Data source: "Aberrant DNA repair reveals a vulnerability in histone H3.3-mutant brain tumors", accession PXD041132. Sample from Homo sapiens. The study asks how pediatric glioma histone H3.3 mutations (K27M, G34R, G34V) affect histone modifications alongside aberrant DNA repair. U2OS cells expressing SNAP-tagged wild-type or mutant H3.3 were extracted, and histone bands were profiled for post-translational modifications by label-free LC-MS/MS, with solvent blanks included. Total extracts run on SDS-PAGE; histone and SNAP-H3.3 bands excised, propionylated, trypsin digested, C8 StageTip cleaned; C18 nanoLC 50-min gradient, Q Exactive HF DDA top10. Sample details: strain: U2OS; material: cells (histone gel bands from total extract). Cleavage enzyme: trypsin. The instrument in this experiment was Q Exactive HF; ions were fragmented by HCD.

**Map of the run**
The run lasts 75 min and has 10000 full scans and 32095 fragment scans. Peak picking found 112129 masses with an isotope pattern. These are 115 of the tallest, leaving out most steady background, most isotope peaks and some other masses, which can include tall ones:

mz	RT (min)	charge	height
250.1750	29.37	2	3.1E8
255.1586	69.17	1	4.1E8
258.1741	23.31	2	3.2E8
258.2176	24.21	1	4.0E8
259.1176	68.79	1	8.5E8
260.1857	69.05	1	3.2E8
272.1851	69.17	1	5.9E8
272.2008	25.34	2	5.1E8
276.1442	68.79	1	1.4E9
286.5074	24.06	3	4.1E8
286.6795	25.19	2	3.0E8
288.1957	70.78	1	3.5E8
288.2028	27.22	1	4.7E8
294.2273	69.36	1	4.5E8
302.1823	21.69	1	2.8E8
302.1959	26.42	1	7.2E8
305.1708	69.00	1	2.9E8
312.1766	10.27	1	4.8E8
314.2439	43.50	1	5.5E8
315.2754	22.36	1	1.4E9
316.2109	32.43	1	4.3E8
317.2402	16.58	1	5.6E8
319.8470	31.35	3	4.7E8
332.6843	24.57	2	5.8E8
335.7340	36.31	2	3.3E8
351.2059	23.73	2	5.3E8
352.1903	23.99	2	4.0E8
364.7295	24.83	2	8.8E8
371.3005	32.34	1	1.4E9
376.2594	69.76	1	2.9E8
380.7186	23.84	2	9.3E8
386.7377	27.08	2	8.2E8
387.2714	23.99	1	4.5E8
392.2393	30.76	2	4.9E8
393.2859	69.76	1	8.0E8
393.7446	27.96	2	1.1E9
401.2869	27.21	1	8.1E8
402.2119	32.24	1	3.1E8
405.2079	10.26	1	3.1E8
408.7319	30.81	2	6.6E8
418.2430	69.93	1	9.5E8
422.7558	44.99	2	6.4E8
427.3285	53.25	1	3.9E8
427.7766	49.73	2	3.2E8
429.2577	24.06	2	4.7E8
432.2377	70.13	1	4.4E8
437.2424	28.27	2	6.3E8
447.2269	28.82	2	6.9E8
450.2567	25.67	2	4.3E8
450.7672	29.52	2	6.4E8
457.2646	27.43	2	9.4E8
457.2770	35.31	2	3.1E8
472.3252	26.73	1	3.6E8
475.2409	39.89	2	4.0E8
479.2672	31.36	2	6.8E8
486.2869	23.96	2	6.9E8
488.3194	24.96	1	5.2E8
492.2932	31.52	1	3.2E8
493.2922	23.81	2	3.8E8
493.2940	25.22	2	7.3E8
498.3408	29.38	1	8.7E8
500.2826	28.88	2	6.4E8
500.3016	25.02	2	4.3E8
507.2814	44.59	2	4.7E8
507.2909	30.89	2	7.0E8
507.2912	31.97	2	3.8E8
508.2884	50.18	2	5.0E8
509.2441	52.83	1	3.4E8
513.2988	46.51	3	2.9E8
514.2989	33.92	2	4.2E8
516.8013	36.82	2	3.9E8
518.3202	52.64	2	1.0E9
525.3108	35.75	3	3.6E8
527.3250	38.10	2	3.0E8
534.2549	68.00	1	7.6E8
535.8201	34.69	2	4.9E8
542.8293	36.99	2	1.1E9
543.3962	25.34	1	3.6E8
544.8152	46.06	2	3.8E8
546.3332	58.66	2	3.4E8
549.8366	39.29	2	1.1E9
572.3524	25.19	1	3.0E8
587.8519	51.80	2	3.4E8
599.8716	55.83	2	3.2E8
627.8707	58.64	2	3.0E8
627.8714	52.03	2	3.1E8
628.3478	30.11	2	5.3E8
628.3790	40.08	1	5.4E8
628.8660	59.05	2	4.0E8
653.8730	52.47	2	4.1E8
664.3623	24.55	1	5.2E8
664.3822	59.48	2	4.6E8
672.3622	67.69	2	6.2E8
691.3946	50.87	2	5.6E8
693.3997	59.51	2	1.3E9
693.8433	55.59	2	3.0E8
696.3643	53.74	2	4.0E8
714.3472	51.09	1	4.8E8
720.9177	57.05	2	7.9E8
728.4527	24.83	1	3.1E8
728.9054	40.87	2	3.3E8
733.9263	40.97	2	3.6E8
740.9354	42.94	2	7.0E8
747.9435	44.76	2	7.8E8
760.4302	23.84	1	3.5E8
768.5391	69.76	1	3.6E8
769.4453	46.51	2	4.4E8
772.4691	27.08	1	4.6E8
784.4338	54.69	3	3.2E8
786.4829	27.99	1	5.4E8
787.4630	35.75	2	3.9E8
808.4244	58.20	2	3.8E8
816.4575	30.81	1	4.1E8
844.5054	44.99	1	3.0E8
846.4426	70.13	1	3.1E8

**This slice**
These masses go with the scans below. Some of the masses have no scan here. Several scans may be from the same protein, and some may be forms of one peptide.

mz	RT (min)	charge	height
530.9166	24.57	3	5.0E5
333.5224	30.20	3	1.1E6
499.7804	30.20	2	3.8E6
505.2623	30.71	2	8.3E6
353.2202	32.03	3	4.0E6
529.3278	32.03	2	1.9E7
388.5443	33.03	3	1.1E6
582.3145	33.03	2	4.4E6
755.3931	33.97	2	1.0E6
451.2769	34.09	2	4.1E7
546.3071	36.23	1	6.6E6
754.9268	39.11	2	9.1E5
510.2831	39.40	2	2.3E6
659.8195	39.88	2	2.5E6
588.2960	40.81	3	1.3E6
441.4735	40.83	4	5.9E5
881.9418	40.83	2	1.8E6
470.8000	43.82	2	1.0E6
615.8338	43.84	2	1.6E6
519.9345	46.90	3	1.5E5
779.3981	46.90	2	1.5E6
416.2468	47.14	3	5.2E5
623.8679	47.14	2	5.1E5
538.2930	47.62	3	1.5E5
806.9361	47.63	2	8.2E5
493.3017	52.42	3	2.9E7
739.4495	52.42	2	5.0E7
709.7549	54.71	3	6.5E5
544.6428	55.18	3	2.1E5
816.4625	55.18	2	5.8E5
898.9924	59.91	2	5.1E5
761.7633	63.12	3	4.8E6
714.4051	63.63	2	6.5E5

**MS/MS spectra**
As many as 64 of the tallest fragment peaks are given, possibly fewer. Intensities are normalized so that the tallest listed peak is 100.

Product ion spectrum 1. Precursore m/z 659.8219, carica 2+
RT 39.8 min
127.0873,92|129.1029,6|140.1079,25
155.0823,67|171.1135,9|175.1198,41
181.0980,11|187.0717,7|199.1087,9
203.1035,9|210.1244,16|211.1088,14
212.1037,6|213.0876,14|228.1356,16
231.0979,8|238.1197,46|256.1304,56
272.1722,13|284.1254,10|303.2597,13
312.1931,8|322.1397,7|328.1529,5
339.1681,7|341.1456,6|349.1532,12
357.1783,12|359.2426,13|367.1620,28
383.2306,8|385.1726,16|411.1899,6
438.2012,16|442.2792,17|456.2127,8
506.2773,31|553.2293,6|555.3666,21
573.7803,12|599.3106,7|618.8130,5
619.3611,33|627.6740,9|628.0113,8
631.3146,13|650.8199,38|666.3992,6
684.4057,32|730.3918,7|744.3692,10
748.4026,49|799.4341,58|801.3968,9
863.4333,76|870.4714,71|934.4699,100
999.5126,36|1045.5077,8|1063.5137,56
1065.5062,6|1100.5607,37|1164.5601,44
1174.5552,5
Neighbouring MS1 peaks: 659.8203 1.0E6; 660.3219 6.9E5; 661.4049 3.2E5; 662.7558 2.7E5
Candidate: GPTEADELM(+15.99)K(+56.03)R (90%)
Protein: Glucose-6-phosphate 1-dehydrogenase (G6PD, P11413)
Assignments: 175.1198 = y1 +R | 359.2426 = y2 +K(+56.03) | 506.2773 = y3 +M(+15.99) | 619.3611 = y4 +L | 748.4026 = y5 +E | 863.4333 = y6 +D | 934.4699 = y7 +A | 1063.5137 = y8 +E | 1164.5601 = y9 +T | 631.3146 = y10++ +P | 155.0823 = b2 +GP | 256.1304 = b3 +T | 385.1726 = b4 +E | 456.2127 = b5 +A | 442.2792 = y3-CH4SO | 555.3666 = y4-CH4SO | 684.4057 = y5-CH4SO | 730.3918 = y5-H2O | 799.4341 = y6-CH4SO | 870.4714 = y7-CH4SO | 999.5126 = y8-CH4SO | 1045.5077 = y8-H2O | 1100.5607 = y9-CH4SO | 573.7803 = y9-H2O++ | 599.3106 = y10-CH4SO++ | 238.1197 = b3-H2O | 367.1620 = b4-H2O | 438.2012 = b5-H2O | 553.2293 = b6-H2O | 127.0873 = a2 | 228.1356 = a3 | 357.1783 = a4 | 650.8199 = precursor-H2O++ | 171.1135 = int. PT-CO | 181.0980 = int. PT-H2O | 187.0717 = int. AD | 199.1087 = int. PT | 203.1035 = int. TE-CO | 213.0876 = int. TE-H2O | 231.0979 = int. TE | 328.1529 = int. PTE

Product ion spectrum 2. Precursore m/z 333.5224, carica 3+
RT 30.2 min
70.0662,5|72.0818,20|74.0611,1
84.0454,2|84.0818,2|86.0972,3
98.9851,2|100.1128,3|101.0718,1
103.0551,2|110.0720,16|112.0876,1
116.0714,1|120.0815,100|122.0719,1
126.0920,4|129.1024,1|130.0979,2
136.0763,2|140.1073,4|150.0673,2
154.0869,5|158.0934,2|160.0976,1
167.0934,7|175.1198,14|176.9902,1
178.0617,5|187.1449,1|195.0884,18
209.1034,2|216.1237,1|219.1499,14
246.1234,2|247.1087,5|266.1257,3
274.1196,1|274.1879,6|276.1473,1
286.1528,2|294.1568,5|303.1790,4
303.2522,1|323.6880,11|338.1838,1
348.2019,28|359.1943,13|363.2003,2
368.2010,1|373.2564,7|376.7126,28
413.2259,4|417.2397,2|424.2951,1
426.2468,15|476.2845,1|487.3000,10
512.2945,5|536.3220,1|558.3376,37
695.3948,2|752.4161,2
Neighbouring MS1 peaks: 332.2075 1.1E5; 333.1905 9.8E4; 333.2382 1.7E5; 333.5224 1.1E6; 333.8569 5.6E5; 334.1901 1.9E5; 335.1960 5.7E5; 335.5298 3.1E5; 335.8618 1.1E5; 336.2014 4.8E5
Candidate: FVGHAK(+56.03)QR (90%)
Protein: CCA tRNA nucleotidyltransferase 1, mitochondrial (TRNT1, Q96Q11)
Assignments: 175.1198 = y1 +R | 303.1790 = y2 +Q | 487.3000 = y3 +K(+56.03) | 558.3376 = y4 +A | 695.3948 = y5 +H | 348.2019 = y5++ | 752.4161 = y6 +G | 376.7126 = y6++ | 426.2468 = y7++ +V | 158.0934 = y1-NH3 | 368.2010 = y6-NH3++ | 286.1528 = b3-H2O | 219.1499 = a2 | 167.0934 = int. GH-CO | 195.0884 = int. GH | 209.1034 = int. HA | 266.1257 = int. GHA | 294.1568 = int. VGH | 72.0818 = immonium V | 84.0454 = immonium Q-NH3 | 101.0718 = immonium Q | 110.0720 = immonium H | 112.0876 = immonium R-NH3 | 120.0815 = immonium F

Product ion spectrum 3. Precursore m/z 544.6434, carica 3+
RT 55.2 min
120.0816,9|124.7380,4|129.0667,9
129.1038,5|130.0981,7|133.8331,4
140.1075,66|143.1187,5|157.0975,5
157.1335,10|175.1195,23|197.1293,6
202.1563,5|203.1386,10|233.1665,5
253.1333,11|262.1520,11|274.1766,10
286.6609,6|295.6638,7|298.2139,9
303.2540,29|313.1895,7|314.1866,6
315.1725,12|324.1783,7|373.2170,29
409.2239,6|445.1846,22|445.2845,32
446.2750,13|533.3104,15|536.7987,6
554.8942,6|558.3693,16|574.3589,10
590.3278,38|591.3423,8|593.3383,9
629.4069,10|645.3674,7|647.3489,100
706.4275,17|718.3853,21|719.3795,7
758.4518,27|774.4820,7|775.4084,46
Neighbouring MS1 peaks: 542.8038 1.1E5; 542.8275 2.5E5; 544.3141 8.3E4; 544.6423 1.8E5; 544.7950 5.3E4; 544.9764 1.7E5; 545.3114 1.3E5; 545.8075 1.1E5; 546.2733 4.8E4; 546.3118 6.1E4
Candidate: FLK(+56.03)IAEVGAGGSK(+56.03)SR (90%)
Protein: Transcriptional regulator protein Pur-beta (PURB, Q96QR8)
Assignments: 175.1195 = y1 +R | 262.1520 = y2 +S | 446.2750 = y3 +K(+56.03) | 533.3104 = y4 +S | 590.3278 = y5 +G | 295.6638 = y5++ | 647.3489 = y6 +G | 324.1783 = y6++ | 718.3853 = y7 +A | 775.4084 = y8 +G | 445.2845 = b3 +FLK(+56.03) | 558.3693 = b4 +I | 629.4069 = b5 +A | 758.4518 = b6 +E | 286.6609 = y5-H2O++ | 315.1725 = y6-H2O++ | 233.1665 = a2 | 129.0667 = int. GA | 129.1038 = int. VG-CO | 157.0975 = int. VG | 298.2139 = int. LK(+56.03) | 120.0816 = immonium F

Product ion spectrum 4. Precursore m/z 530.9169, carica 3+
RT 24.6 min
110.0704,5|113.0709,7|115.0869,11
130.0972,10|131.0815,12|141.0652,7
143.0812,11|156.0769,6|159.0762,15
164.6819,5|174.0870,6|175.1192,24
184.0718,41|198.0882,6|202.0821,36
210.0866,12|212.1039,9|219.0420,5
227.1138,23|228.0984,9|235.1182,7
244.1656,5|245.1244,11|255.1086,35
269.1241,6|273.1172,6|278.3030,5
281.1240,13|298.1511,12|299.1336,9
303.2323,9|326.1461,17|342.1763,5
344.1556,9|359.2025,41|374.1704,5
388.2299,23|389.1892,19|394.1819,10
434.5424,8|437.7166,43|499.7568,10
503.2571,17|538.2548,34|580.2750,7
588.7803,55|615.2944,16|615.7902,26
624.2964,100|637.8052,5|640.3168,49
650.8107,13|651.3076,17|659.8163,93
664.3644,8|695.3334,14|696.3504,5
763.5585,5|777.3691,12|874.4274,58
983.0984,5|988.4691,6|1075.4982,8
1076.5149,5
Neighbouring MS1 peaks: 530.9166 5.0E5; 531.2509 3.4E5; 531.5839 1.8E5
Candidate: GGSAAATSNPHHDNVR (99%)
Protein: Mitochondrial fission factor (MFF, Q9GZY8)
Assignments: 175.1192 = y1 +R | 388.2299 = y3 +NV | 503.2571 = y4 +D | 640.3168 = y5 +H | 777.3691 = y6 +H | 389.1892 = y6++ | 874.4274 = y7 +P | 437.7166 = y7++ | 988.4691 = y8 +N | 1075.4982 = y9 +S | 538.2548 = y9++ | 588.7803 = y10++ +T | 624.2964 = y11++ +A | 659.8163 = y12++ +A | 695.3334 = y13++ +A | 202.0821 = b3 +GGS | 273.1172 = b4 +A | 344.1556 = b5 +A | 615.2944 = y11-H2O++ | 650.8107 = y12-H2O++ | 651.3076 = y12-NH3++ | 184.0718 = b3-H2O | 255.1086 = b4-H2O | 326.1461 = b5-H2O | 174.0870 = a3 | 245.1244 = a4 | 115.0869 = int. AA-CO | 131.0815 = int. SA-CO | 141.0652 = int. SA-H2O | 143.0812 = int. AA | 159.0762 = int. SA | 212.1039 = int. NP | 235.1182 = int. PH | 281.1240 = int. SNP-H2O | 299.1336 = int. SNP | 110.0704 = immonium H

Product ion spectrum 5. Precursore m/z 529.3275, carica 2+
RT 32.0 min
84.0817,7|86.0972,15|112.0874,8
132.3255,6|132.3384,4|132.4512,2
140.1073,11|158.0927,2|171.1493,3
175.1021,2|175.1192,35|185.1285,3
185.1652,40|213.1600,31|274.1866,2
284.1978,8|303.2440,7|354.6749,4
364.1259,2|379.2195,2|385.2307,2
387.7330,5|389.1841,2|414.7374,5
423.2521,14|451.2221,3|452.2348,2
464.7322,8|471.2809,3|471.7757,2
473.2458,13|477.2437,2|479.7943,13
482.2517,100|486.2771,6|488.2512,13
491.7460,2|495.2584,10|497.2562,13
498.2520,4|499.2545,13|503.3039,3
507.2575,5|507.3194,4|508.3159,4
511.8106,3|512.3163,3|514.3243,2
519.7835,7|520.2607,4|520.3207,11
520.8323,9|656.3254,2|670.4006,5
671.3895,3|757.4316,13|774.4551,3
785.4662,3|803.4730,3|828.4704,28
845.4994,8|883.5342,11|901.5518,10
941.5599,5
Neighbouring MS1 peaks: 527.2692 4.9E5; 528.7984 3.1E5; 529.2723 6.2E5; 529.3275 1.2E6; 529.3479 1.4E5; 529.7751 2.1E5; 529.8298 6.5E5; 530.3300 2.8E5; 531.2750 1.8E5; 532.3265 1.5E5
Candidate: VLASK(+56.03)TARR (90%)
Protein: Ribonucleoside-diphosphate reductase subunit M2 (RRM2, P31350)
Assignments: 175.1192 = y1 +R | 503.3039 = y4 +TAR | 774.4551 = y6 +SK(+56.03) | 387.7330 = y6++ | 845.4994 = y7 +A | 423.2521 = y7++ | 479.7943 = y8++ +L | 213.1600 = b2 +VL | 284.1978 = b3 +A | 883.5342 = b8 | 158.0927 = y1-NH3 | 385.2307 = y3-NH3 | 486.2771 = y4-NH3 | 670.4006 = y5-NH3 | 757.4316 = y6-NH3 | 379.2195 = y6-NH3++ | 828.4704 = y7-NH3 | 414.7374 = y7-NH3++ | 941.5599 = y8-NH3 | 471.2809 = y8-NH3++ | 185.1652 = a2 | 520.3207 = precursor-H2O++ | 185.1285 = int. LA | 86.0972 = immonium L/I | 112.0874 = immonium R-NH3

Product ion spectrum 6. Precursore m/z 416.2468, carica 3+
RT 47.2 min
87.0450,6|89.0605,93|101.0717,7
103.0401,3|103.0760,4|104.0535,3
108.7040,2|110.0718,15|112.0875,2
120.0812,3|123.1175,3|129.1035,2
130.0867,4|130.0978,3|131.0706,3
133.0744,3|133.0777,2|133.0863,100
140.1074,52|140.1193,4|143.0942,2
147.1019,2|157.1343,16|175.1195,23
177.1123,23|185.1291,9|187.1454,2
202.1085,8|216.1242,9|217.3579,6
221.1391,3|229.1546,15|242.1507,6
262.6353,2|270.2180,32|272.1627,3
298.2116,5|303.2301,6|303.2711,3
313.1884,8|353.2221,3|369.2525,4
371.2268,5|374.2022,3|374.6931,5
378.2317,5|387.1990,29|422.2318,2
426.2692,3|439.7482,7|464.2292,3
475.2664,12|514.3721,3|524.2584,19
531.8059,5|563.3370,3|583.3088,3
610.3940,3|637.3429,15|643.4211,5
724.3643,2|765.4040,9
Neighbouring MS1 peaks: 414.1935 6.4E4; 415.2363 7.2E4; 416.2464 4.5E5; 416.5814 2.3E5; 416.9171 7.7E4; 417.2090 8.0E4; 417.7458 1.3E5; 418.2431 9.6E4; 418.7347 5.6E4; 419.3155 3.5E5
Candidate: K(+56.03)LALQLHPDR (90%)
Protein: DnaJ homolog subfamily B member 11 (DNAJB11, Q9UBS4)
Assignments: 175.1195 = y1 +R | 387.1990 = y3 +PD | 524.2584 = y4 +H | 262.6353 = y4++ | 637.3429 = y5 +L | 765.4040 = y6 +Q | 439.7482 = y7++ +L | 475.2664 = y8++ +A | 531.8059 = y9++ +L | 298.2116 = b2 +K(+56.03)L | 369.2525 = b3 +A | 185.1291 = b3++ | 610.3940 = b5 +LQ | 374.2022 = y6-H2O++ | 374.6931 = y6-NH3++ | 157.1343 = a1 | 270.2180 = a2 | 313.1884 = int. ALQ | 426.2692 = int. LALQ | 101.0717 = immonium Q | 110.0718 = immonium H | 112.0875 = immonium R-NH3

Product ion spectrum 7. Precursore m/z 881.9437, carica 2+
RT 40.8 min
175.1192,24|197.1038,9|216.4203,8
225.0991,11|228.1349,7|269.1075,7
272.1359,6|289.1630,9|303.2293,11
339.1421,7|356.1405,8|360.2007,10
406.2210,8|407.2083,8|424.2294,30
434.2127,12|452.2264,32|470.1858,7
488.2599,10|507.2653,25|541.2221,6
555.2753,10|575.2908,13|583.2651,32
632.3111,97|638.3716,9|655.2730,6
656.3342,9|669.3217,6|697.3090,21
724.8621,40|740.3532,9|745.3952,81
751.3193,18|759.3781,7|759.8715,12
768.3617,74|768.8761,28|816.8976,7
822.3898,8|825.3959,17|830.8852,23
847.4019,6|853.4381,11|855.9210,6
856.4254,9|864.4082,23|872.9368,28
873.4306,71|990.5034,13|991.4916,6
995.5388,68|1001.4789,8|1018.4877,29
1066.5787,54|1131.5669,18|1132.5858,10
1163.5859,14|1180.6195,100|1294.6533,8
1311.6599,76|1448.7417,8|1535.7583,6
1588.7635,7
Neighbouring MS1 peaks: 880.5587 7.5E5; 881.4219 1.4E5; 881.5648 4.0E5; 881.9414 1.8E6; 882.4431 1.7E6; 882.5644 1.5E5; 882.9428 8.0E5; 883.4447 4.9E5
Candidate: LNSHMNALHLGSQANR (99%)
Protein: Glucose-6-phosphate 1-dehydrogenase (G6PD, P11413)
Assignments: 175.1192 = y1 +R | 289.1630 = y2 +N | 360.2007 = y3 +A | 488.2599 = y4 +Q | 575.2908 = y5 +S | 632.3111 = y6 +G | 745.3952 = y7 +L | 995.5388 = y9 +LH | 1066.5787 = y10 +A | 1180.6195 = y11 +N | 1311.6599 = y12 +M | 656.3342 = y12++ | 724.8621 = y13++ +H | 1535.7583 = y14 +S | 825.3959 = y15++ +N | 228.1349 = b2 +LN | 452.2264 = b4 +SH | 583.2651 = b5 +M | 697.3090 = b6 +N | 1018.4877 = b9 +ALH | 1131.5669 = b10 +L | 1588.7635 = b15 | 272.1359 = y2-NH3 | 1163.5859 = y11-NH3 | 759.3781 = y14-H2O++ | 759.8715 = y14-NH3++ | 816.8976 = y15-NH3++ | 434.2127 = b4-H2O | 751.3193 = b7-NH3 | 864.4082 = b8-NH3 | 424.2294 = a4 | 555.2753 = a5 | 872.9368 = precursor-H2O++ | 873.4306 = precursor-NH3++ | 197.1038 = int. SH-CO | 225.0991 = int. SH | 269.1075 = int. HM | 339.1421 = int. NSH | 356.1405 = int. SHM | 470.1858 = int. NSHM

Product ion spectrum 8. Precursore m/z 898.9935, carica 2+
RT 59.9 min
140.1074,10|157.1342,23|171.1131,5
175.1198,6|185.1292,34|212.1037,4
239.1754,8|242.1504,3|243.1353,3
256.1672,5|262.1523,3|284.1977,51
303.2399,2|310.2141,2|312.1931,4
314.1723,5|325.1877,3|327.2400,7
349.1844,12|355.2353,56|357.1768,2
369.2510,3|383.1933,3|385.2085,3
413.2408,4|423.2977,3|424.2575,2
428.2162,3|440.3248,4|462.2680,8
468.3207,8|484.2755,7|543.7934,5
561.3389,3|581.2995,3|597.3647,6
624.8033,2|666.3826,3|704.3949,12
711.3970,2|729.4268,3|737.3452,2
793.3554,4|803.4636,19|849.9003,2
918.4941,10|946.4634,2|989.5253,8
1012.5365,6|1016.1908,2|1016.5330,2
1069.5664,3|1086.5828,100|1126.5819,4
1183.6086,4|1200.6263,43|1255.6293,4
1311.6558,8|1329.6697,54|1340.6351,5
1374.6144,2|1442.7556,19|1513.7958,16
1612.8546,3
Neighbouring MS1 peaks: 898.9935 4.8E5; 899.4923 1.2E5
Candidate: QLILEGK(+72.02)DPDLEAKR (25%); else QLILEGKDPDLEAK(+72.02)R (15%); else another sequence or form (60%)
Protein: Probable ATP-dependent RNA helicase DDX49 (DDX49, Q9Y6V7), if the peptide is right
Assignments, assuming the first: 175.1198 = y1 +R | 1200.6263 = y10 | 1329.6697 = y11 +E | 1442.7556 = y12 +L | 242.1504 = b2 +QL | 355.2353 = b3 +I | 468.3207 = b4 +L | 597.3647 = b5 +E | 1126.5819 = y9-NH3 | 1183.6086 = y10-NH3 | 1311.6558 = y11-H2O | 327.2400 = a3 | 440.3248 = a4 | 314.1723 = int. LEA | 413.2408 = int. ILEG

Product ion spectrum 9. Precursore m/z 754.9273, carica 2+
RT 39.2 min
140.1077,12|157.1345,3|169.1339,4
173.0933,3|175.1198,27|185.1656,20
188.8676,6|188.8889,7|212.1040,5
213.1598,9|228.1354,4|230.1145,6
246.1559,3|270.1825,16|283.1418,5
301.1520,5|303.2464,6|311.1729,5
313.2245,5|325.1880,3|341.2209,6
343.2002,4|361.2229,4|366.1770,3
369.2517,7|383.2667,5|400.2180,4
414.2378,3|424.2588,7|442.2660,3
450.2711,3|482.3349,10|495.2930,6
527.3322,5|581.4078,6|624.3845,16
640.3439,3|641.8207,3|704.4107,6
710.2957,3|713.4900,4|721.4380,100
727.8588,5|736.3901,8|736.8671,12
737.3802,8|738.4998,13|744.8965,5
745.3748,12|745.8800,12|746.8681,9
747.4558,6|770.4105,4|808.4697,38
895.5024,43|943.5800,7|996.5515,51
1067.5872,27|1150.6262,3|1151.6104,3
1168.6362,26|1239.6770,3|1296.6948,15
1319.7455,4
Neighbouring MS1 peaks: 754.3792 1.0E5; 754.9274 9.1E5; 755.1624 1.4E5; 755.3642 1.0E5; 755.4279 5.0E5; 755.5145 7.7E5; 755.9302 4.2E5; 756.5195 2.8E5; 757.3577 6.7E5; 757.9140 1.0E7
Candidate: LVGATATSSPPPK(+56.03)AR (90%)
Protein: UAP56-interacting factor (FYTTD1, Q96QD9)
Assignments: 175.1198 = y1 +R | 246.1559 = y2 +A | 527.3322 = y4 +PK(+56.03) | 624.3845 = y5 +P | 721.4380 = y6 +P | 808.4697 = y7 +S | 895.5024 = y8 +S | 996.5515 = y9 +T | 1067.5872 = y10 +A | 1168.6362 = y11 +T | 1239.6770 = y12 +A | 1296.6948 = y13 +G | 213.1598 = b2 +LV | 270.1825 = b3 +G | 341.2209 = b4 +A | 442.2660 = b5 +T | 704.4107 = y6-NH3 | 1150.6262 = y11-H2O | 1151.6104 = y11-NH3 | 640.3439 = y13-NH3++ | 424.2588 = b5-H2O | 495.2930 = b6-H2O | 770.4105 = b9-H2O | 185.1656 = a2 | 313.2245 = a4 | 173.0933 = int. AT | 212.1040 = int. GAT-H2O | 228.1354 = int. VGA | 230.1145 = int. GAT | 301.1520 = int. GATA | 450.2711 = int. PPK(+56.03)A

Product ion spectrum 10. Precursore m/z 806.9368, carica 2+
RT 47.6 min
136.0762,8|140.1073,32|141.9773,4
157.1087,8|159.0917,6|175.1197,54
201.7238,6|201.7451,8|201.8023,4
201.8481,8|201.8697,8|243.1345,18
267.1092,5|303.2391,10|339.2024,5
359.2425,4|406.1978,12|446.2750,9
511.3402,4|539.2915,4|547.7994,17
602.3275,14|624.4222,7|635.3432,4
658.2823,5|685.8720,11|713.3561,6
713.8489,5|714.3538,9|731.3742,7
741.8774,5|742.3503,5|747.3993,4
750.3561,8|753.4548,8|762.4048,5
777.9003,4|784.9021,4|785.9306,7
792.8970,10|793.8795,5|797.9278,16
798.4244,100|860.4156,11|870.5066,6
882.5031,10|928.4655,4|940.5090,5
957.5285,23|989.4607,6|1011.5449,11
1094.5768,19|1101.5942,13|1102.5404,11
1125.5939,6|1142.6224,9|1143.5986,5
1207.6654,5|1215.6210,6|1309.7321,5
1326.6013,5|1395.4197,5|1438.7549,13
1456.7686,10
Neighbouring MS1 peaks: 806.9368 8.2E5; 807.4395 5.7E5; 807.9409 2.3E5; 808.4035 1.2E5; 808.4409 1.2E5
Candidate: RLQLLEEENK(+56.03)ER (90%)
Protein: Mitochondrial fission factor (MFF, Q9GZY8)
Assignments: 175.1197 = y1 +R | 602.3275 = y4 +NK(+56.03)E | 731.3742 = y5 +E | 860.4156 = y6 +E | 989.4607 = y7 +E | 1102.5404 = y8 +L | 1215.6210 = y9 +L | 1456.7686 = y11 +LQ | 511.3402 = b4 | 624.4222 = b5 +L | 753.4548 = b6 +E | 882.5031 = b7 +E | 1011.5449 = b8 +E | 1125.5939 = b9 +N | 1309.7321 = b10 +K(+56.03) | 1438.7549 = b11 +E | 157.1087 = y1-H2O | 713.3561 = y5-H2O | 714.3538 = y5-NH3 | 797.9278 = precursor-H2O++ | 798.4244 = precursor-NH3++ | 243.1345 = int. LE

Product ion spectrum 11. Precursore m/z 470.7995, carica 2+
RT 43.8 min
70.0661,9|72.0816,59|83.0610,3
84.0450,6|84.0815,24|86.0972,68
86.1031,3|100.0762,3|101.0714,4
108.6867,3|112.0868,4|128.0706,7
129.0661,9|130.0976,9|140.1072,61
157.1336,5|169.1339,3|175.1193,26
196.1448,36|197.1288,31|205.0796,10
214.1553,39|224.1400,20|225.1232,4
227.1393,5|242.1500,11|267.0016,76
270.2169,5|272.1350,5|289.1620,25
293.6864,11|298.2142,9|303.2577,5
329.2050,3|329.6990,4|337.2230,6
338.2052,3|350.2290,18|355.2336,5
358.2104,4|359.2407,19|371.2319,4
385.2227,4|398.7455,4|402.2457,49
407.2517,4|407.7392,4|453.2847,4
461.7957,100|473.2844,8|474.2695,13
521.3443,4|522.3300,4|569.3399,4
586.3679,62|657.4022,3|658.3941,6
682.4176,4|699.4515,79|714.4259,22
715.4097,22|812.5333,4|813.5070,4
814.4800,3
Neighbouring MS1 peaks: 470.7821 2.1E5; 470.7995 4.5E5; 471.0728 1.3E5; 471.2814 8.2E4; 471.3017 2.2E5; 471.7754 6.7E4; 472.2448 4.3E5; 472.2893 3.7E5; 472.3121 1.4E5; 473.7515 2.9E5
Candidate: QIIK(+56.03)LNR (90%)
Protein: Mitochondrial fission factor (MFF, Q9GZY8)
Assignments: 175.1193 = y1 +R | 289.1620 = y2 +N | 402.2457 = y3 +L | 586.3679 = y4 +K(+56.03) | 293.6864 = y4++ | 699.4515 = y5 +I | 350.2290 = y5++ | 812.5333 = y6 +I | 242.1500 = b2 +QI | 355.2336 = b3 +I | 272.1350 = y2-NH3 | 385.2227 = y3-NH3 | 569.3399 = y4-NH3 | 224.1400 = b2-H2O | 225.1232 = b2-NH3 | 337.2230 = b3-H2O | 338.2052 = b3-NH3 | 521.3443 = b4-H2O | 522.3300 = b4-NH3 | 101.0714 = a1 | 214.1553 = a2 | 461.7957 = precursor-H2O++ | 270.2169 = int. IK(+56.03)-CO | 298.2142 = int. IK(+56.03) | 84.0450 = immonium Q-NH3 | 86.0972 = immonium L/I | 112.0868 = immonium R-NH3

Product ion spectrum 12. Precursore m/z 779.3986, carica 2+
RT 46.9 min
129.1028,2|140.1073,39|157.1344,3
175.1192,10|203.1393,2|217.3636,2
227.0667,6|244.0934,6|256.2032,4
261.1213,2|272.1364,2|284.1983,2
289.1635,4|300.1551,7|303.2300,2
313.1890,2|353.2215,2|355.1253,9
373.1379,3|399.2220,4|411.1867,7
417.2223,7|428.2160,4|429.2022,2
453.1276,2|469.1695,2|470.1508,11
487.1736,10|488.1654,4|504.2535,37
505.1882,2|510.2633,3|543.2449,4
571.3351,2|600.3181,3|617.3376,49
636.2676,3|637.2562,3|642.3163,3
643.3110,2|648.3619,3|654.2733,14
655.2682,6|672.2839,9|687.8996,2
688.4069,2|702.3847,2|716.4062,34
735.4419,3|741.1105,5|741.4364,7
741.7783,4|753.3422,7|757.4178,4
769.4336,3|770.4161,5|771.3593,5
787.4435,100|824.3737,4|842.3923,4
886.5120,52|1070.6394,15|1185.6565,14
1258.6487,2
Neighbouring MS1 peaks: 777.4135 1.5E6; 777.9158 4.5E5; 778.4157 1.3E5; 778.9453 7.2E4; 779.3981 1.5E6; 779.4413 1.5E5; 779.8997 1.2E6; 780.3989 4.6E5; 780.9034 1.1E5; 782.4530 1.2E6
Candidate: EDQDK(+56.03)VAVLSQNR (90%)
Protein: Acetyl-CoA acetyltransferase, cytosolic (ACAT2, Q9BWD1)
Assignments: 175.1192 = y1 +R | 289.1635 = y2 +N | 417.2223 = y3 +Q | 504.2535 = y4 +S | 617.3376 = y5 +L | 716.4062 = y6 +V | 787.4435 = y7 +A | 886.5120 = y8 +V | 1070.6394 = y9 +K(+56.03) | 1185.6565 = y10 +D | 373.1379 = b3 +EDQ | 488.1654 = b4 +D | 672.2839 = b5 +K(+56.03) | 771.3593 = b6 +V | 842.3923 = b7 +A | 272.1364 = y2-NH3 | 600.3181 = y5-NH3 | 769.4336 = y7-H2O | 770.4161 = y7-NH3 | 648.3619 = y11-H2O++ | 227.0667 = b2-H2O | 355.1253 = b3-H2O | 470.1508 = b4-H2O | 654.2733 = b5-H2O | 753.3422 = b6-H2O | 824.3737 = b7-H2O | 244.0934 = int. DQ | 256.2032 = int. K(+56.03)V-CO | 284.1983 = int. K(+56.03)V | 300.1551 = int. DK(+56.03) | 399.2220 = int. DK(+56.03)V | 428.2160 = int. QDK(+56.03) | 543.2449 = int. DQDK(+56.03)

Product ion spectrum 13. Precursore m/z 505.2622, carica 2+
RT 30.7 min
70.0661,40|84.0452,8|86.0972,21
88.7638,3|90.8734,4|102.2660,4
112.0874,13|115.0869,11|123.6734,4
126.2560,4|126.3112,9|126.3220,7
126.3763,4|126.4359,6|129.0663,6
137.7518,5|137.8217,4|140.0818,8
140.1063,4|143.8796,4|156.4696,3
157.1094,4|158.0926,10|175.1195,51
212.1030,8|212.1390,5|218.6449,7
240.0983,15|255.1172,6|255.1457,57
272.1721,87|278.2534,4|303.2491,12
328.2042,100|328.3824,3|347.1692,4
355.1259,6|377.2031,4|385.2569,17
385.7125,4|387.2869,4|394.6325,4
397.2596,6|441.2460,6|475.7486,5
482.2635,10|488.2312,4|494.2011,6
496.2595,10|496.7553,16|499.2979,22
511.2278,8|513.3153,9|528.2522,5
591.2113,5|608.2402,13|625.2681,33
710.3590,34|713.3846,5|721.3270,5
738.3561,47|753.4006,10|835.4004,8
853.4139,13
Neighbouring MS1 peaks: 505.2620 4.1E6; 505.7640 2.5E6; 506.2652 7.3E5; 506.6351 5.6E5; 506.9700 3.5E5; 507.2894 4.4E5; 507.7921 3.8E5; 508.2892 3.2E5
Candidate: (-17.03)-QQDRNIPR (99%)
Protein: DnaJ homolog subfamily B member 11 (DNAJB11, Q9UBS4)
Assignments: 175.1195 = y1 +R | 272.1721 = y2 +P | 385.2569 = y3 +I | 499.2979 = y4 +N | 328.2042 = y5++ +R | 240.0983 = b2 +(-17.03)-QQ | 355.1259 = b3 +D | 511.2278 = b4 +R | 625.2681 = b5 +N | 738.3561 = b6 +I | 835.4004 = b7 +P | 157.1094 = y1-H2O | 158.0926 = y1-NH3 | 255.1457 = y2-NH3 | 753.4006 = y6-NH3 | 377.2031 = y6-NH3++ | 494.2011 = b4-NH3 | 608.2402 = b5-NH3 | 721.3270 = b6-NH3 | 84.0452 = a1 | 212.1030 = a2 | 710.3590 = a6 | 496.2595 = precursor-H2O++ | 496.7553 = precursor-NH3++ | 70.0661 = immonium P | 86.0972 = immonium L/I | 112.0874 = immonium R-NH3

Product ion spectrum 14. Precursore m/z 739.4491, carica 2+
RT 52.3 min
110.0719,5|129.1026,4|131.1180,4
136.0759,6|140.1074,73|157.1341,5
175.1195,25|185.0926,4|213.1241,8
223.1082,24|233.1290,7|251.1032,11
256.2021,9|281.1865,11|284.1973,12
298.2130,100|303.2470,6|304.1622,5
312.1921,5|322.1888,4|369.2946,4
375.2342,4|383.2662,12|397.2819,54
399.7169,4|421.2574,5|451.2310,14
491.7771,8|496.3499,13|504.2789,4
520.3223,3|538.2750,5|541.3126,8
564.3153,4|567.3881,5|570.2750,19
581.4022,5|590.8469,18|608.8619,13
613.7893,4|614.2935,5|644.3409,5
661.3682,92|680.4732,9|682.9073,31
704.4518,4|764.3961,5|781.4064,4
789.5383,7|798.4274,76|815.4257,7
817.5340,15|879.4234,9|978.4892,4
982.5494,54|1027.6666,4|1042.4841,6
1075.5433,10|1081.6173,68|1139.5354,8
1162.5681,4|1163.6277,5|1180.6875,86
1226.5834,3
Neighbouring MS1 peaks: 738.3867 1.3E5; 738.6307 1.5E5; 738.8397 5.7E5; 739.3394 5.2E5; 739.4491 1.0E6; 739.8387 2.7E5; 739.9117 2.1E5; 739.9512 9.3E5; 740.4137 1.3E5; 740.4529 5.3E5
Candidate: IK(+56.03)VVK(+56.03)HPIFER (90%)
Protein: DnaJ homolog subfamily B member 11 (DNAJB11, Q9UBS4)
Assignments: 175.1195 = y1 +R | 304.1622 = y2 +E | 451.2310 = y3 +F | 564.3153 = y4 +I | 661.3682 = y5 +P | 798.4274 = y6 +H | 399.7169 = y6++ | 982.5494 = y7 +K(+56.03) | 491.7771 = y7++ | 1081.6173 = y8 +V | 541.3126 = y8++ | 1180.6875 = y9 +V | 590.8469 = y9++ | 682.9073 = y10++ +K(+56.03) | 298.2130 = b2 +IK(+56.03) | 397.2819 = b3 +V | 496.3499 = b4 +V | 680.4732 = b5 +K(+56.03) | 817.5340 = b6 +H | 1027.6666 = b8 +PI | 644.3409 = y5-NH3 | 781.4064 = y6-NH3 | 281.1865 = b2-NH3 | 789.5383 = a6 | 256.2021 = int. K(+56.03)V-CO | 284.1973 = int. K(+56.03)V | 322.1888 = int. K(+56.03)H | 383.2662 = int. K(+56.03)VV | 421.2574 = int. VK(+56.03)H | 520.3223 = int. VVK(+56.03)H | 567.3881 = int. K(+56.03)VVK(+56.03) | 110.0719 = immonium H

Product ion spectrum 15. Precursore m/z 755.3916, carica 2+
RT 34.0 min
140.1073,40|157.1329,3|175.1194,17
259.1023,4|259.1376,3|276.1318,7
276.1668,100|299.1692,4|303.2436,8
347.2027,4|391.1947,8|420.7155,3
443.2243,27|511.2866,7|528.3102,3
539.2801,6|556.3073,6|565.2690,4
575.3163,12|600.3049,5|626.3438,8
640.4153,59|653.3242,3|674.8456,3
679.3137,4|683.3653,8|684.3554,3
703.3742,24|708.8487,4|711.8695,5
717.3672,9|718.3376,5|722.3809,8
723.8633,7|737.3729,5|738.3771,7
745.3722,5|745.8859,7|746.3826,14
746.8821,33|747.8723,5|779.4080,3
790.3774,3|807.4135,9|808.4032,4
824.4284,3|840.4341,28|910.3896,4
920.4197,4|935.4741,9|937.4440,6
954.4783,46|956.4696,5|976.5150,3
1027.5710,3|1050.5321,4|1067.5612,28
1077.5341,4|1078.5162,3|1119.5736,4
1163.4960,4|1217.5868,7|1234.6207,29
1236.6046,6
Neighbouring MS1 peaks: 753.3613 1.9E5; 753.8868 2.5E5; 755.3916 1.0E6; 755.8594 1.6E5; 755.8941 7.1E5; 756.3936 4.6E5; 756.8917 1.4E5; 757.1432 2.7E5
Candidate: SGNK(+56.03)LNHQK(+56.03)DTR (90%)
Protein: UAP56-interacting factor (FYTTD1, Q96QD9)
Assignments: 175.1194 = y1 +R | 276.1668 = y2 +T | 391.1947 = y3 +D | 575.3163 = y4 +K(+56.03) | 703.3742 = y5 +Q | 840.4341 = y6 +H | 420.7155 = y6++ | 954.4783 = y7 +N | 1067.5612 = y8 +L | 626.3438 = y9++ +K(+56.03) | 683.3653 = y10++ +N | 711.8695 = y11++ +G | 259.1023 = b3 +SGN | 443.2243 = b4 +K(+56.03) | 556.3073 = b5 +L | 807.4135 = b7 +NH | 935.4741 = b8 +Q | 1234.6207 = b10 +K(+56.03)D | 259.1376 = y2-NH3 | 937.4440 = y7-NH3 | 1050.5321 = y8-NH3 | 674.8456 = y10-NH3++ | 539.2801 = b5-NH3 | 653.3242 = b6-NH3 | 790.3774 = b7-NH3 | 1217.5868 = b10-NH3 | 746.3826 = precursor-H2O++ | 746.8821 = precursor-NH3++ | 299.1692 = int. NK(+56.03)

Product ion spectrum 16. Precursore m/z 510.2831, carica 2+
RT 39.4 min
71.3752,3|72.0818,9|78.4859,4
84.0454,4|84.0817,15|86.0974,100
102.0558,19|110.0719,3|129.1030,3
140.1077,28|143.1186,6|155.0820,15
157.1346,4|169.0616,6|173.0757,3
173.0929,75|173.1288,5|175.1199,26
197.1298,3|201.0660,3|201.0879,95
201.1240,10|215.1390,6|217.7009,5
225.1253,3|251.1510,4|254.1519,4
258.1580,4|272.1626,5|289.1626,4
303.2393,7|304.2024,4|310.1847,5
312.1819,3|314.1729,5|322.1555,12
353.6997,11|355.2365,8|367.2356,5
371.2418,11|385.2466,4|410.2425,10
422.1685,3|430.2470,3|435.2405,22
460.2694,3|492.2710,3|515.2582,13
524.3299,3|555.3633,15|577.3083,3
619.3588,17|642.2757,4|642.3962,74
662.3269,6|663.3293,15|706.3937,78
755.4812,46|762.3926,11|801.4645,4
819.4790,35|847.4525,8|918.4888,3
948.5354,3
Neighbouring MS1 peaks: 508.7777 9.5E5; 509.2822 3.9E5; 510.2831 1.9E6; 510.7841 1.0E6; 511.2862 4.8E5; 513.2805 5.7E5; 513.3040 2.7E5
Candidate: AEISK(+56.03)IM(+15.99)R (90%)
Protein: OCIA domain-containing protein 2 (OCIAD2, Q56VL3)
Assignments: 175.1199 = y1 +R | 322.1555 = y2 +M(+15.99) | 435.2405 = y3 +I | 619.3588 = y4 +K(+56.03) | 310.1847 = y4++ | 706.3937 = y5 +S | 353.6997 = y5++ | 819.4790 = y6 +I | 410.2425 = y6++ | 201.0879 = b2 +AE | 314.1729 = b3 +I | 258.1580 = y2-CH4SO | 371.2418 = y3-CH4SO | 555.3633 = y4-CH4SO | 642.3962 = y5-CH4SO | 755.4812 = y6-CH4SO | 801.4645 = y6-H2O | 173.0929 = a2 | 173.1288 = int. IS-CO | 201.1240 = int. IS | 254.1519 = int. SK(+56.03)-H2O | 272.1626 = int. SK(+56.03) | 367.2356 = int. ISK(+56.03)-H2O | 385.2466 = int. ISK(+56.03) | 84.0454 = immonium E-H2O | 86.0974 = immonium L/I | 102.0558 = immonium E

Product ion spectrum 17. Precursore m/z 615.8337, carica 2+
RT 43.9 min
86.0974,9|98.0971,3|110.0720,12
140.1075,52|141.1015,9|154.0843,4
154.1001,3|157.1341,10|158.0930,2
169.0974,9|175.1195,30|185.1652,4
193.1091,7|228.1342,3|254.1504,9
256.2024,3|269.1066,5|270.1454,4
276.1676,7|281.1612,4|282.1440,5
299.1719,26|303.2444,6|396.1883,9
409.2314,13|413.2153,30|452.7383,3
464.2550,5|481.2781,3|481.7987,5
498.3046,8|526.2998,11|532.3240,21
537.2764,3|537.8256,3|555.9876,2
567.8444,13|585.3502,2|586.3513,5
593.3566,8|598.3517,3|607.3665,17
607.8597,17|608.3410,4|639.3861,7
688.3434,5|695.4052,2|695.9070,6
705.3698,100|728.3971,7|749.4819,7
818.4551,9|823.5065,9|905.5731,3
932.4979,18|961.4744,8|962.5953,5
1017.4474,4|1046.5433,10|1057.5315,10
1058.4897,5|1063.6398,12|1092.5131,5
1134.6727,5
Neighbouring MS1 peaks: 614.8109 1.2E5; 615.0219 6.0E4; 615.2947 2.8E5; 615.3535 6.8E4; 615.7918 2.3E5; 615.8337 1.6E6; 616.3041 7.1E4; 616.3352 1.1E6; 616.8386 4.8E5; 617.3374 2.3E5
Candidate: K(+56.03)NNIPANFTR (85%); else another sequence or form (15%)
Protein: UAP56-interacting factor (FYTTD1, Q96QD9)
Assignments: 175.1195 = y1 +R | 276.1676 = y2 +T | 537.2764 = y4 +NF | 705.3698 = y6 +PA | 818.4551 = y7 +I | 932.4979 = y8 +N | 1046.5433 = y9 +N | 299.1719 = b2 +K(+56.03)N | 413.2153 = b3 +N | 526.2998 = b4 +I | 158.0930 = y1-NH3 | 688.3434 = y6-NH3 | 281.1612 = b2-H2O | 282.1440 = b2-NH3 | 396.1883 = b3-NH3 | 157.1341 = a1 | 498.3046 = a4 | 141.1015 = int. PA-CO | 169.0974 = int. PA | 228.1342 = int. NI | 86.0974 = immonium L/I

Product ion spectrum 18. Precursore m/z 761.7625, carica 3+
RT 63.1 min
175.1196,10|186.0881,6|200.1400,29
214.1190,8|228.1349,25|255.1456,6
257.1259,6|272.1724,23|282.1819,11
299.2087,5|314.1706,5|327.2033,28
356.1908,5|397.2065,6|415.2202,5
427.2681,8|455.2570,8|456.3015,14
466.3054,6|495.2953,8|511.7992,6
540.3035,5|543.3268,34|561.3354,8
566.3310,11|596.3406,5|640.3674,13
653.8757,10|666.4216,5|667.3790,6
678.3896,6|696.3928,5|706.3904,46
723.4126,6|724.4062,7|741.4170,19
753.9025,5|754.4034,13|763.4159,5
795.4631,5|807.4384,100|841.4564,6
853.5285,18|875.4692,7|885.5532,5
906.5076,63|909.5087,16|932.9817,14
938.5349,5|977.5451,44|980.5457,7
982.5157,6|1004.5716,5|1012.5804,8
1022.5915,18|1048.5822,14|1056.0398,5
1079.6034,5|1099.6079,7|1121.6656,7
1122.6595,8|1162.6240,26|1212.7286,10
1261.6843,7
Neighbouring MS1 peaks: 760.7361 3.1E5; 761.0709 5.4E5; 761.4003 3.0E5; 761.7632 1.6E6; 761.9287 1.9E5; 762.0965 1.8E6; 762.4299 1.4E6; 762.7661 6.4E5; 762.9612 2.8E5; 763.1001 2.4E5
Candidate: NLVEK(+56.03)TPALVNAAVTYSK(+56.03)PR (85%); else another sequence or form (15%)
Protein: ATP synthase F(0) complex subunit g, mitochondrial (ATP5MG, O75964)
Assignments: 175.1196 = y1 +R | 272.1724 = y2 +P | 543.3268 = y4 +SK(+56.03) | 706.3904 = y5 +Y | 807.4384 = y6 +T | 906.5076 = y7 +V | 977.5451 = y8 +A | 1048.5822 = y9 +A | 1162.6240 = y10 +N | 1261.6843 = y11 +V | 723.4126 = y13++ +AL | 228.1349 = b2 +NL | 327.2033 = b3 +V | 640.3674 = b5 +EK(+56.03) | 741.4170 = b6 +T | 909.5087 = b8 +PA | 455.2570 = b8++ | 1022.5915 = b9 +L | 511.7992 = b9++ | 1121.6656 = b10 +V | 561.3354 = b10++ | 653.8757 = b12++ +NA | 255.1456 = y2-NH3 | 1004.5716 = b9-H2O | 200.1400 = a2 | 299.2087 = a3 | 186.0881 = int. NA | 214.1190 = int. VN | 257.1259 = int. NAA | 282.1819 = int. K(+56.03)P | 314.1706 = int. EK(+56.03) | 397.2065 = int. EK(+56.03)T-H2O | 415.2202 = int. EK(+56.03)T | 495.2953 = int. PALVN | 566.3310 = int. PALVNA | 1122.6595 = b10 isotope

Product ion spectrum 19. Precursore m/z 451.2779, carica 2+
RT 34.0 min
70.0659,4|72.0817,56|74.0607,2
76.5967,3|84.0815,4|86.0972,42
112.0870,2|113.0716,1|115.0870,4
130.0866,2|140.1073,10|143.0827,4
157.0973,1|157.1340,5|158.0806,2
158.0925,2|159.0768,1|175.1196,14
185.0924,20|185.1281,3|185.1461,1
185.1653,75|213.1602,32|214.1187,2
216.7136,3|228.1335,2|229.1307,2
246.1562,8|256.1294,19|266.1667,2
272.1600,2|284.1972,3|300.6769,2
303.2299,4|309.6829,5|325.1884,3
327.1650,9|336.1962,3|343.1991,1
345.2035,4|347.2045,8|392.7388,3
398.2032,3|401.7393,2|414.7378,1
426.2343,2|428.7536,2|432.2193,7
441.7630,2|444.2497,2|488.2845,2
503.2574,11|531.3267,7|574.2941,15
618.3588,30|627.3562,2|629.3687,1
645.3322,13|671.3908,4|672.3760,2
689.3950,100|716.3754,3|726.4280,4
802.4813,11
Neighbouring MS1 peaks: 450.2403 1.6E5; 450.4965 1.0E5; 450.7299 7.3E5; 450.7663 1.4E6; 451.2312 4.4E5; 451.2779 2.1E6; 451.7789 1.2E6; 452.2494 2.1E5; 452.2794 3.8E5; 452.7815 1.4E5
Compared with scan 5, the neutral mass is about 156.10 Da lighter. Shared peaks include that scan's b2, b3 and y1. Shifted by that mass, divided by the ion's charge: that scan's y4 to 347.2045 (y3 here), y6 to 618.3588 (y5 here), y6++ to 309.6829 (y5++ here), y7 to 689.3950 (y6 here), y7++ to 345.2035 (y6++ here).
Candidate: VLASK(+56.03)TAR (90%)
Protein: Ribonucleoside-diphosphate reductase subunit M2 (RRM2, P31350)
Assignments: 175.1196 = y1 +R | 246.1562 = y2 +A | 347.2045 = y3 +T | 531.3267 = y4 +K(+56.03) | 266.1667 = y4++ | 618.3588 = y5 +S | 309.6829 = y5++ | 689.3950 = y6 +A | 345.2035 = y6++ | 802.4813 = y7 +L | 401.7393 = y7++ | 213.1602 = b2 +VL | 284.1972 = b3 +A | 158.0925 = y1-NH3 | 229.1307 = y2-NH3 | 300.6769 = y5-H2O++ | 671.3908 = y6-H2O | 336.1962 = y6-H2O++ | 392.7388 = y7-H2O++ | 185.1653 = a2 | 157.1340 = int. LA-CO | 159.0768 = int. AS | 185.1281 = int. LA | 272.1600 = int. SK(+56.03) | 325.1884 = int. ASK(+56.03)-H2O | 343.1991 = int. ASK(+56.03) | 444.2497 = int. ASK(+56.03)T | 72.0817 = immonium V | 74.0607 = immonium T | 86.0972 = immonium L/I | 112.0870 = immonium R-NH3

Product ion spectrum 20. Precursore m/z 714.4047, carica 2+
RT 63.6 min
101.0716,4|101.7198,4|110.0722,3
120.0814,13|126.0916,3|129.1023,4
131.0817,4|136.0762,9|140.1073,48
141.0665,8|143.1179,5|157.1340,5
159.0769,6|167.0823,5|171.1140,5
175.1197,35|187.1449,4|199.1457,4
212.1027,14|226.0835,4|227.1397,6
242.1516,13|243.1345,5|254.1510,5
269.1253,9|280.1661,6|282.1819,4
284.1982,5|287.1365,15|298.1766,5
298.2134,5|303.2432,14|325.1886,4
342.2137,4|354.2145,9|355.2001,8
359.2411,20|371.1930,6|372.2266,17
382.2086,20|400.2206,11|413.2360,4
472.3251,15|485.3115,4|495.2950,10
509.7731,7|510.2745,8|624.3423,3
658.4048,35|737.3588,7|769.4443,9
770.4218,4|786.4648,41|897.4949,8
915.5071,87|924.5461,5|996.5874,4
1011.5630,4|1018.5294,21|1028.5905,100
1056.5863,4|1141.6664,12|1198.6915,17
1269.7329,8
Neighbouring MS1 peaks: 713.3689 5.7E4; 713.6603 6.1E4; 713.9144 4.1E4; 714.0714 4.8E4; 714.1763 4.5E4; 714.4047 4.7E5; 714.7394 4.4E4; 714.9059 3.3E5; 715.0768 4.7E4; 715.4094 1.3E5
Candidate: GTAGLLEQWLK(+56.03)R (90%)
Protein: Abasic site processing protein HMCES (HMCES, Q96FZ2)
Assignments: 175.1197 = y1 +R | 359.2411 = y2 +K(+56.03) | 472.3251 = y3 +L | 658.4048 = y4 +W | 786.4648 = y5 +Q | 915.5071 = y6 +E | 1028.5905 = y7 +L | 1141.6664 = y8 +L | 1198.6915 = y9 +G | 1269.7329 = y10 +A | 159.0769 = b2 +GT | 287.1365 = b4 +AG | 400.2206 = b5 +L | 342.2137 = y2-NH3 | 769.4443 = y5-NH3 | 897.4949 = y6-H2O | 1011.5630 = y7-NH3 | 141.0665 = b2-H2O | 212.1027 = b3-H2O | 269.1253 = b4-H2O | 382.2086 = b5-H2O | 495.2950 = b6-H2O | 624.3423 = b7-H2O | 131.0817 = a2 | 372.2266 = a5 | 143.1179 = int. GL-CO | 171.1140 = int. GL | 242.1516 = int. AGL | 243.1345 = int. LE | 284.1982 = int. GLL | 298.2134 = int. LK(+56.03) | 371.1930 = int. LEQ | 101.0716 = immonium Q

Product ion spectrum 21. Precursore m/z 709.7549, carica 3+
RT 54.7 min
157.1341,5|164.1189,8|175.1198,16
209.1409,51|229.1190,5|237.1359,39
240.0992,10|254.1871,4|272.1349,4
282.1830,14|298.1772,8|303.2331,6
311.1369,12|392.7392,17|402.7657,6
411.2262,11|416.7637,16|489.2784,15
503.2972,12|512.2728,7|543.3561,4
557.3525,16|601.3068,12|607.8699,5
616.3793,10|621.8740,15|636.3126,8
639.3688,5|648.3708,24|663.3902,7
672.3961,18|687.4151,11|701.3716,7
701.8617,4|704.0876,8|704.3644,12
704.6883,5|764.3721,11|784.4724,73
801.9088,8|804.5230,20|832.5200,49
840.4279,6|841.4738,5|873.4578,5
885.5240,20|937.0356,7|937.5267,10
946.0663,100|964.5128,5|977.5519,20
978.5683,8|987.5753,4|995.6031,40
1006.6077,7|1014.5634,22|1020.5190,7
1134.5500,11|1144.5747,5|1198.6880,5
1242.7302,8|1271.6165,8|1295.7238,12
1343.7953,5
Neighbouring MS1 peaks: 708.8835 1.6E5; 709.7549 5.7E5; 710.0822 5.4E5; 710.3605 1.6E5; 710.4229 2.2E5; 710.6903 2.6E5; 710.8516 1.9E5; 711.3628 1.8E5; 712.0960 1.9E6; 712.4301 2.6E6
Candidate: HVGLRVGIPK(+56.03)ETPALTINR (90%)
Protein: 3-ketoacyl-CoA thiolase, mitochondrial (ACAA2, P42765)
Assignments: 175.1198 = y1 +R | 503.2972 = y4 +TIN | 616.3793 = y5 +L | 687.4151 = y6 +A | 784.4724 = y7 +P | 392.7392 = y7++ | 885.5240 = y8 +T | 1014.5634 = y9 +E | 1198.6880 = y10 +K(+56.03) | 648.3708 = y11++ +P | 946.0663 = y17++ | 995.6031 = y18++ +V | 237.1359 = b2 +HV | 832.5200 = b8 | 416.7637 = b8++ | 557.3525 = b10++ +PK(+56.03) | 1242.7302 = b11 +E | 621.8740 = b11++ | 1343.7953 = b12 +T | 672.3961 = b12++ | 272.1349 = y2-NH3 | 639.3688 = y11-H2O++ | 663.3902 = b12-H2O++ | 209.1409 = a2 | 804.5230 = a8 | 704.0876 = precursor-NH3+++ | 254.1871 = int. PK(+56.03)-CO | 282.1830 = int. PK(+56.03) | 411.2262 = int. PK(+56.03)E | 512.2728 = int. PK(+56.03)ET

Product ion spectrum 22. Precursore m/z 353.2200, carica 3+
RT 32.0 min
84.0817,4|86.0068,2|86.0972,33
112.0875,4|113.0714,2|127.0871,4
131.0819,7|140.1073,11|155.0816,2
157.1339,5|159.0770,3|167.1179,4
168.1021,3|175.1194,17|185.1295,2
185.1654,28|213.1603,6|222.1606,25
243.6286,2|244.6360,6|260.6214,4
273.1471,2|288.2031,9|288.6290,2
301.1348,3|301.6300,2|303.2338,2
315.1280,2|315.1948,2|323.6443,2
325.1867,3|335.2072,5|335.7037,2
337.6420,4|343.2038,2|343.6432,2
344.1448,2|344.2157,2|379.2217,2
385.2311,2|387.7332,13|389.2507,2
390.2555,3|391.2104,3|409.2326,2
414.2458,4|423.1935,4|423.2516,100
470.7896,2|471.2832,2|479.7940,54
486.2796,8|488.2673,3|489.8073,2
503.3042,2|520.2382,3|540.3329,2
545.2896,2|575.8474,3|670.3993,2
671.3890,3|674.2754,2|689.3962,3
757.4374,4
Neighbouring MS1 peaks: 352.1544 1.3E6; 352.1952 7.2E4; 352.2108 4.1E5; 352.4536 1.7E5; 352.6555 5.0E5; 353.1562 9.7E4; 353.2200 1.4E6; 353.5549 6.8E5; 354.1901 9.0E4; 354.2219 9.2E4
Same neutral mass as scan 5, in a different charge state and at about the same time. Recurring here: that scan's b2, y1, y4, y6++, y7++ and y8++.
Candidate: VLASK(+56.03)TARR (90%)
Protein: Ribonucleoside-diphosphate reductase subunit M2 (RRM2, P31350)
Assignments: 175.1194 = y1 +R | 503.3042 = y4 +TAR | 344.2157 = y5++ +K(+56.03) | 387.7332 = y6++ +S | 423.2516 = y7++ +A | 479.7940 = y8++ +L | 213.1603 = b2 +VL | 385.2311 = y3-NH3 | 486.2796 = y4-NH3 | 670.3993 = y5-NH3 | 335.7037 = y5-NH3++ | 757.4374 = y6-NH3 | 379.2217 = y6-NH3++ | 414.2458 = y7-H2O++ | 470.7896 = y8-H2O++ | 471.2832 = y8-NH3++ | 185.1654 = a2 | 131.0819 = int. AS-CO | 157.1339 = int. LA-CO | 159.0770 = int. AS | 185.1295 = int. LA | 86.0972 = immonium L/I | 112.0875 = immonium R-NH3

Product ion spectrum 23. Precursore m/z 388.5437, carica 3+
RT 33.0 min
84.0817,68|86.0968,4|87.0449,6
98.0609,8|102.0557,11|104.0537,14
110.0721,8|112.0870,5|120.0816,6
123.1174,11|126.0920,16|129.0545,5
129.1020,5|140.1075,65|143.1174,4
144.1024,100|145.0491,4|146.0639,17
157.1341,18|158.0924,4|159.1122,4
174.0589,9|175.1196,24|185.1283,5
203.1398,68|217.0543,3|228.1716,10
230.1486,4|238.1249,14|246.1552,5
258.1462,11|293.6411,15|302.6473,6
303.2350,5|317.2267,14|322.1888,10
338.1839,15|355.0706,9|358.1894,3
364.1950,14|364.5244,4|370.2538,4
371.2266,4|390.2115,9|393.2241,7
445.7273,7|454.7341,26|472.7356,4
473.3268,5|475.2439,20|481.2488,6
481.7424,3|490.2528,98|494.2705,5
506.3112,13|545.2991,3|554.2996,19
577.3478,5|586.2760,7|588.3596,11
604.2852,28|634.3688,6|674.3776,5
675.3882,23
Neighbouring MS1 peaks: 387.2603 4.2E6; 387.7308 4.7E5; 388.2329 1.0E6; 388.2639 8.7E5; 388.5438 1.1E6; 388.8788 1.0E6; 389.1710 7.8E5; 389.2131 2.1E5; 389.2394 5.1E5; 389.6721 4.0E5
Candidate: K(+56.03)AERETFAR (85%); else (+56.03)-KAERETFAR (5%)
Protein: Large ribosomal subunit protein mL52 (MRPL52, Q86TS9)
Assignments, assuming the first: 175.1196 = y1 +R | 246.1552 = y2 +A | 393.2241 = y3 +F | 494.2705 = y4 +T | 390.2115 = y6++ +RE | 454.7341 = y7++ +E | 490.2528 = y8++ +A | 158.0924 = y1-NH3 | 445.7273 = y7-H2O++ | 481.2488 = y8-H2O++ | 481.7424 = y8-NH3++ | 157.1341 = a1 | 228.1716 = a2 | 102.0557 = immonium E | 112.0870 = immonium R-NH3 | 120.0816 = immonium F

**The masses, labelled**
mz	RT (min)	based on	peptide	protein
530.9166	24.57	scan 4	GGSAAATSNPHHDNVR	MFF
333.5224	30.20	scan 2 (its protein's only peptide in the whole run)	FVGHAK(+56.03)QR	TRNT1 (rests on one peptide)
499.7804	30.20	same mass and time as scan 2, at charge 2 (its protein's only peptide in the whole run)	FVGHAK(+56.03)QR	TRNT1 (rests on one peptide)
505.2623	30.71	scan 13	(-17.03)-QQDRNIPR	DNAJB11
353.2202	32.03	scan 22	VLASK(+56.03)TARR	RRM2
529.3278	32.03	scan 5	VLASK(+56.03)TARR	RRM2
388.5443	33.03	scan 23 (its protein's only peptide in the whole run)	K(+56.03)AERETFAR (site uncertain)	MRPL52 (rests on one peptide)
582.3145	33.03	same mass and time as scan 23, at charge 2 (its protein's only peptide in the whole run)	K(+56.03)AERETFAR (site uncertain)	MRPL52 (rests on one peptide)
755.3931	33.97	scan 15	SGNK(+56.03)LNHQK(+56.03)DTR	FYTTD1
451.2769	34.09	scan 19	VLASK(+56.03)TAR	RRM2
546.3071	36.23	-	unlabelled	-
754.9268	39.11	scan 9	LVGATATSSPPPK(+56.03)AR	FYTTD1
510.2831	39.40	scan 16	AEISK(+56.03)IM(+15.99)R	OCIAD2
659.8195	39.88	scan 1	GPTEADELM(+15.99)K(+56.03)R	G6PD
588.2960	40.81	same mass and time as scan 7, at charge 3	LNSHMNALHLGSQANR	G6PD
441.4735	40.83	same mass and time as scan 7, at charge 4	LNSHMNALHLGSQANR	G6PD
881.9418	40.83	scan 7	LNSHMNALHLGSQANR	G6PD
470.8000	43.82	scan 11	QIIK(+56.03)LNR	MFF
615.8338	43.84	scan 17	K(+56.03)NNIPANFTR	FYTTD1
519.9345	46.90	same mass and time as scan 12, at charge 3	EDQDK(+56.03)VAVLSQNR	ACAT2
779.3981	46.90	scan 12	EDQDK(+56.03)VAVLSQNR	ACAT2
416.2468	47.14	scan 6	K(+56.03)LALQLHPDR	DNAJB11
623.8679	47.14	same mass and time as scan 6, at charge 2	K(+56.03)LALQLHPDR	DNAJB11
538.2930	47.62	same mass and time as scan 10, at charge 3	RLQLLEEENK(+56.03)ER	MFF
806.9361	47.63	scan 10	RLQLLEEENK(+56.03)ER	MFF
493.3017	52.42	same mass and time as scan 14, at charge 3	IK(+56.03)VVK(+56.03)HPIFER	DNAJB11
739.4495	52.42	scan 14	IK(+56.03)VVK(+56.03)HPIFER	DNAJB11
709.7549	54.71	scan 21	HVGLRVGIPK(+56.03)ETPALTINR	ACAA2
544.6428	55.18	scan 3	FLK(+56.03)IAEVGAGGSK(+56.03)SR	PURB
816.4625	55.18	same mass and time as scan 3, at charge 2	FLK(+56.03)IAEVGAGGSK(+56.03)SR	PURB
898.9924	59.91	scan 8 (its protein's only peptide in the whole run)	QLILEGK(+72.02)DPDLEAKR (only a guess)	DDX49, if the peptide is right (rests on one peptide)
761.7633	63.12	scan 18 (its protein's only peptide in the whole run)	NLVEK(+56.03)TPALVNAAVTYSK(+56.03)PR	ATP5MG (rests on one peptide)
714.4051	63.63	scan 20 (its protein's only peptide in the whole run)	GTAGLLEQWLK(+56.03)R	HMCES (rests on one peptide)

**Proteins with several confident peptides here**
- Scans 1 and 7: 2 peptides of Glucose-6-phosphate 1-dehydrogenase (G6PD, P11413). These scans cover residues 121-136 and 488-498 of its 515 residues.
- Scans 4, 10 and 11: 3 peptides of Mitochondrial fission factor (MFF, Q9GZY8). These scans cover residues 256-271 and 299-317 of its 342 residues.
- Scans 5, 19 and 22: 2 peptides of Ribonucleoside-diphosphate reductase subunit M2 (RRM2, P31350). These scans cover residues 42-50 of its 389 residues.
- Scans 6, 13 and 14: 3 peptides of DnaJ homolog subfamily B member 11 (DNAJB11, Q9UBS4). These scans cover residues 47-56, 123-130 and 243-253 of its 358 residues.
- Scans 9, 15 and 17: 3 peptides of UAP56-interacting factor (FYTTD1, Q96QD9). These scans cover residues 8-22 and 166-187 of its 318 residues.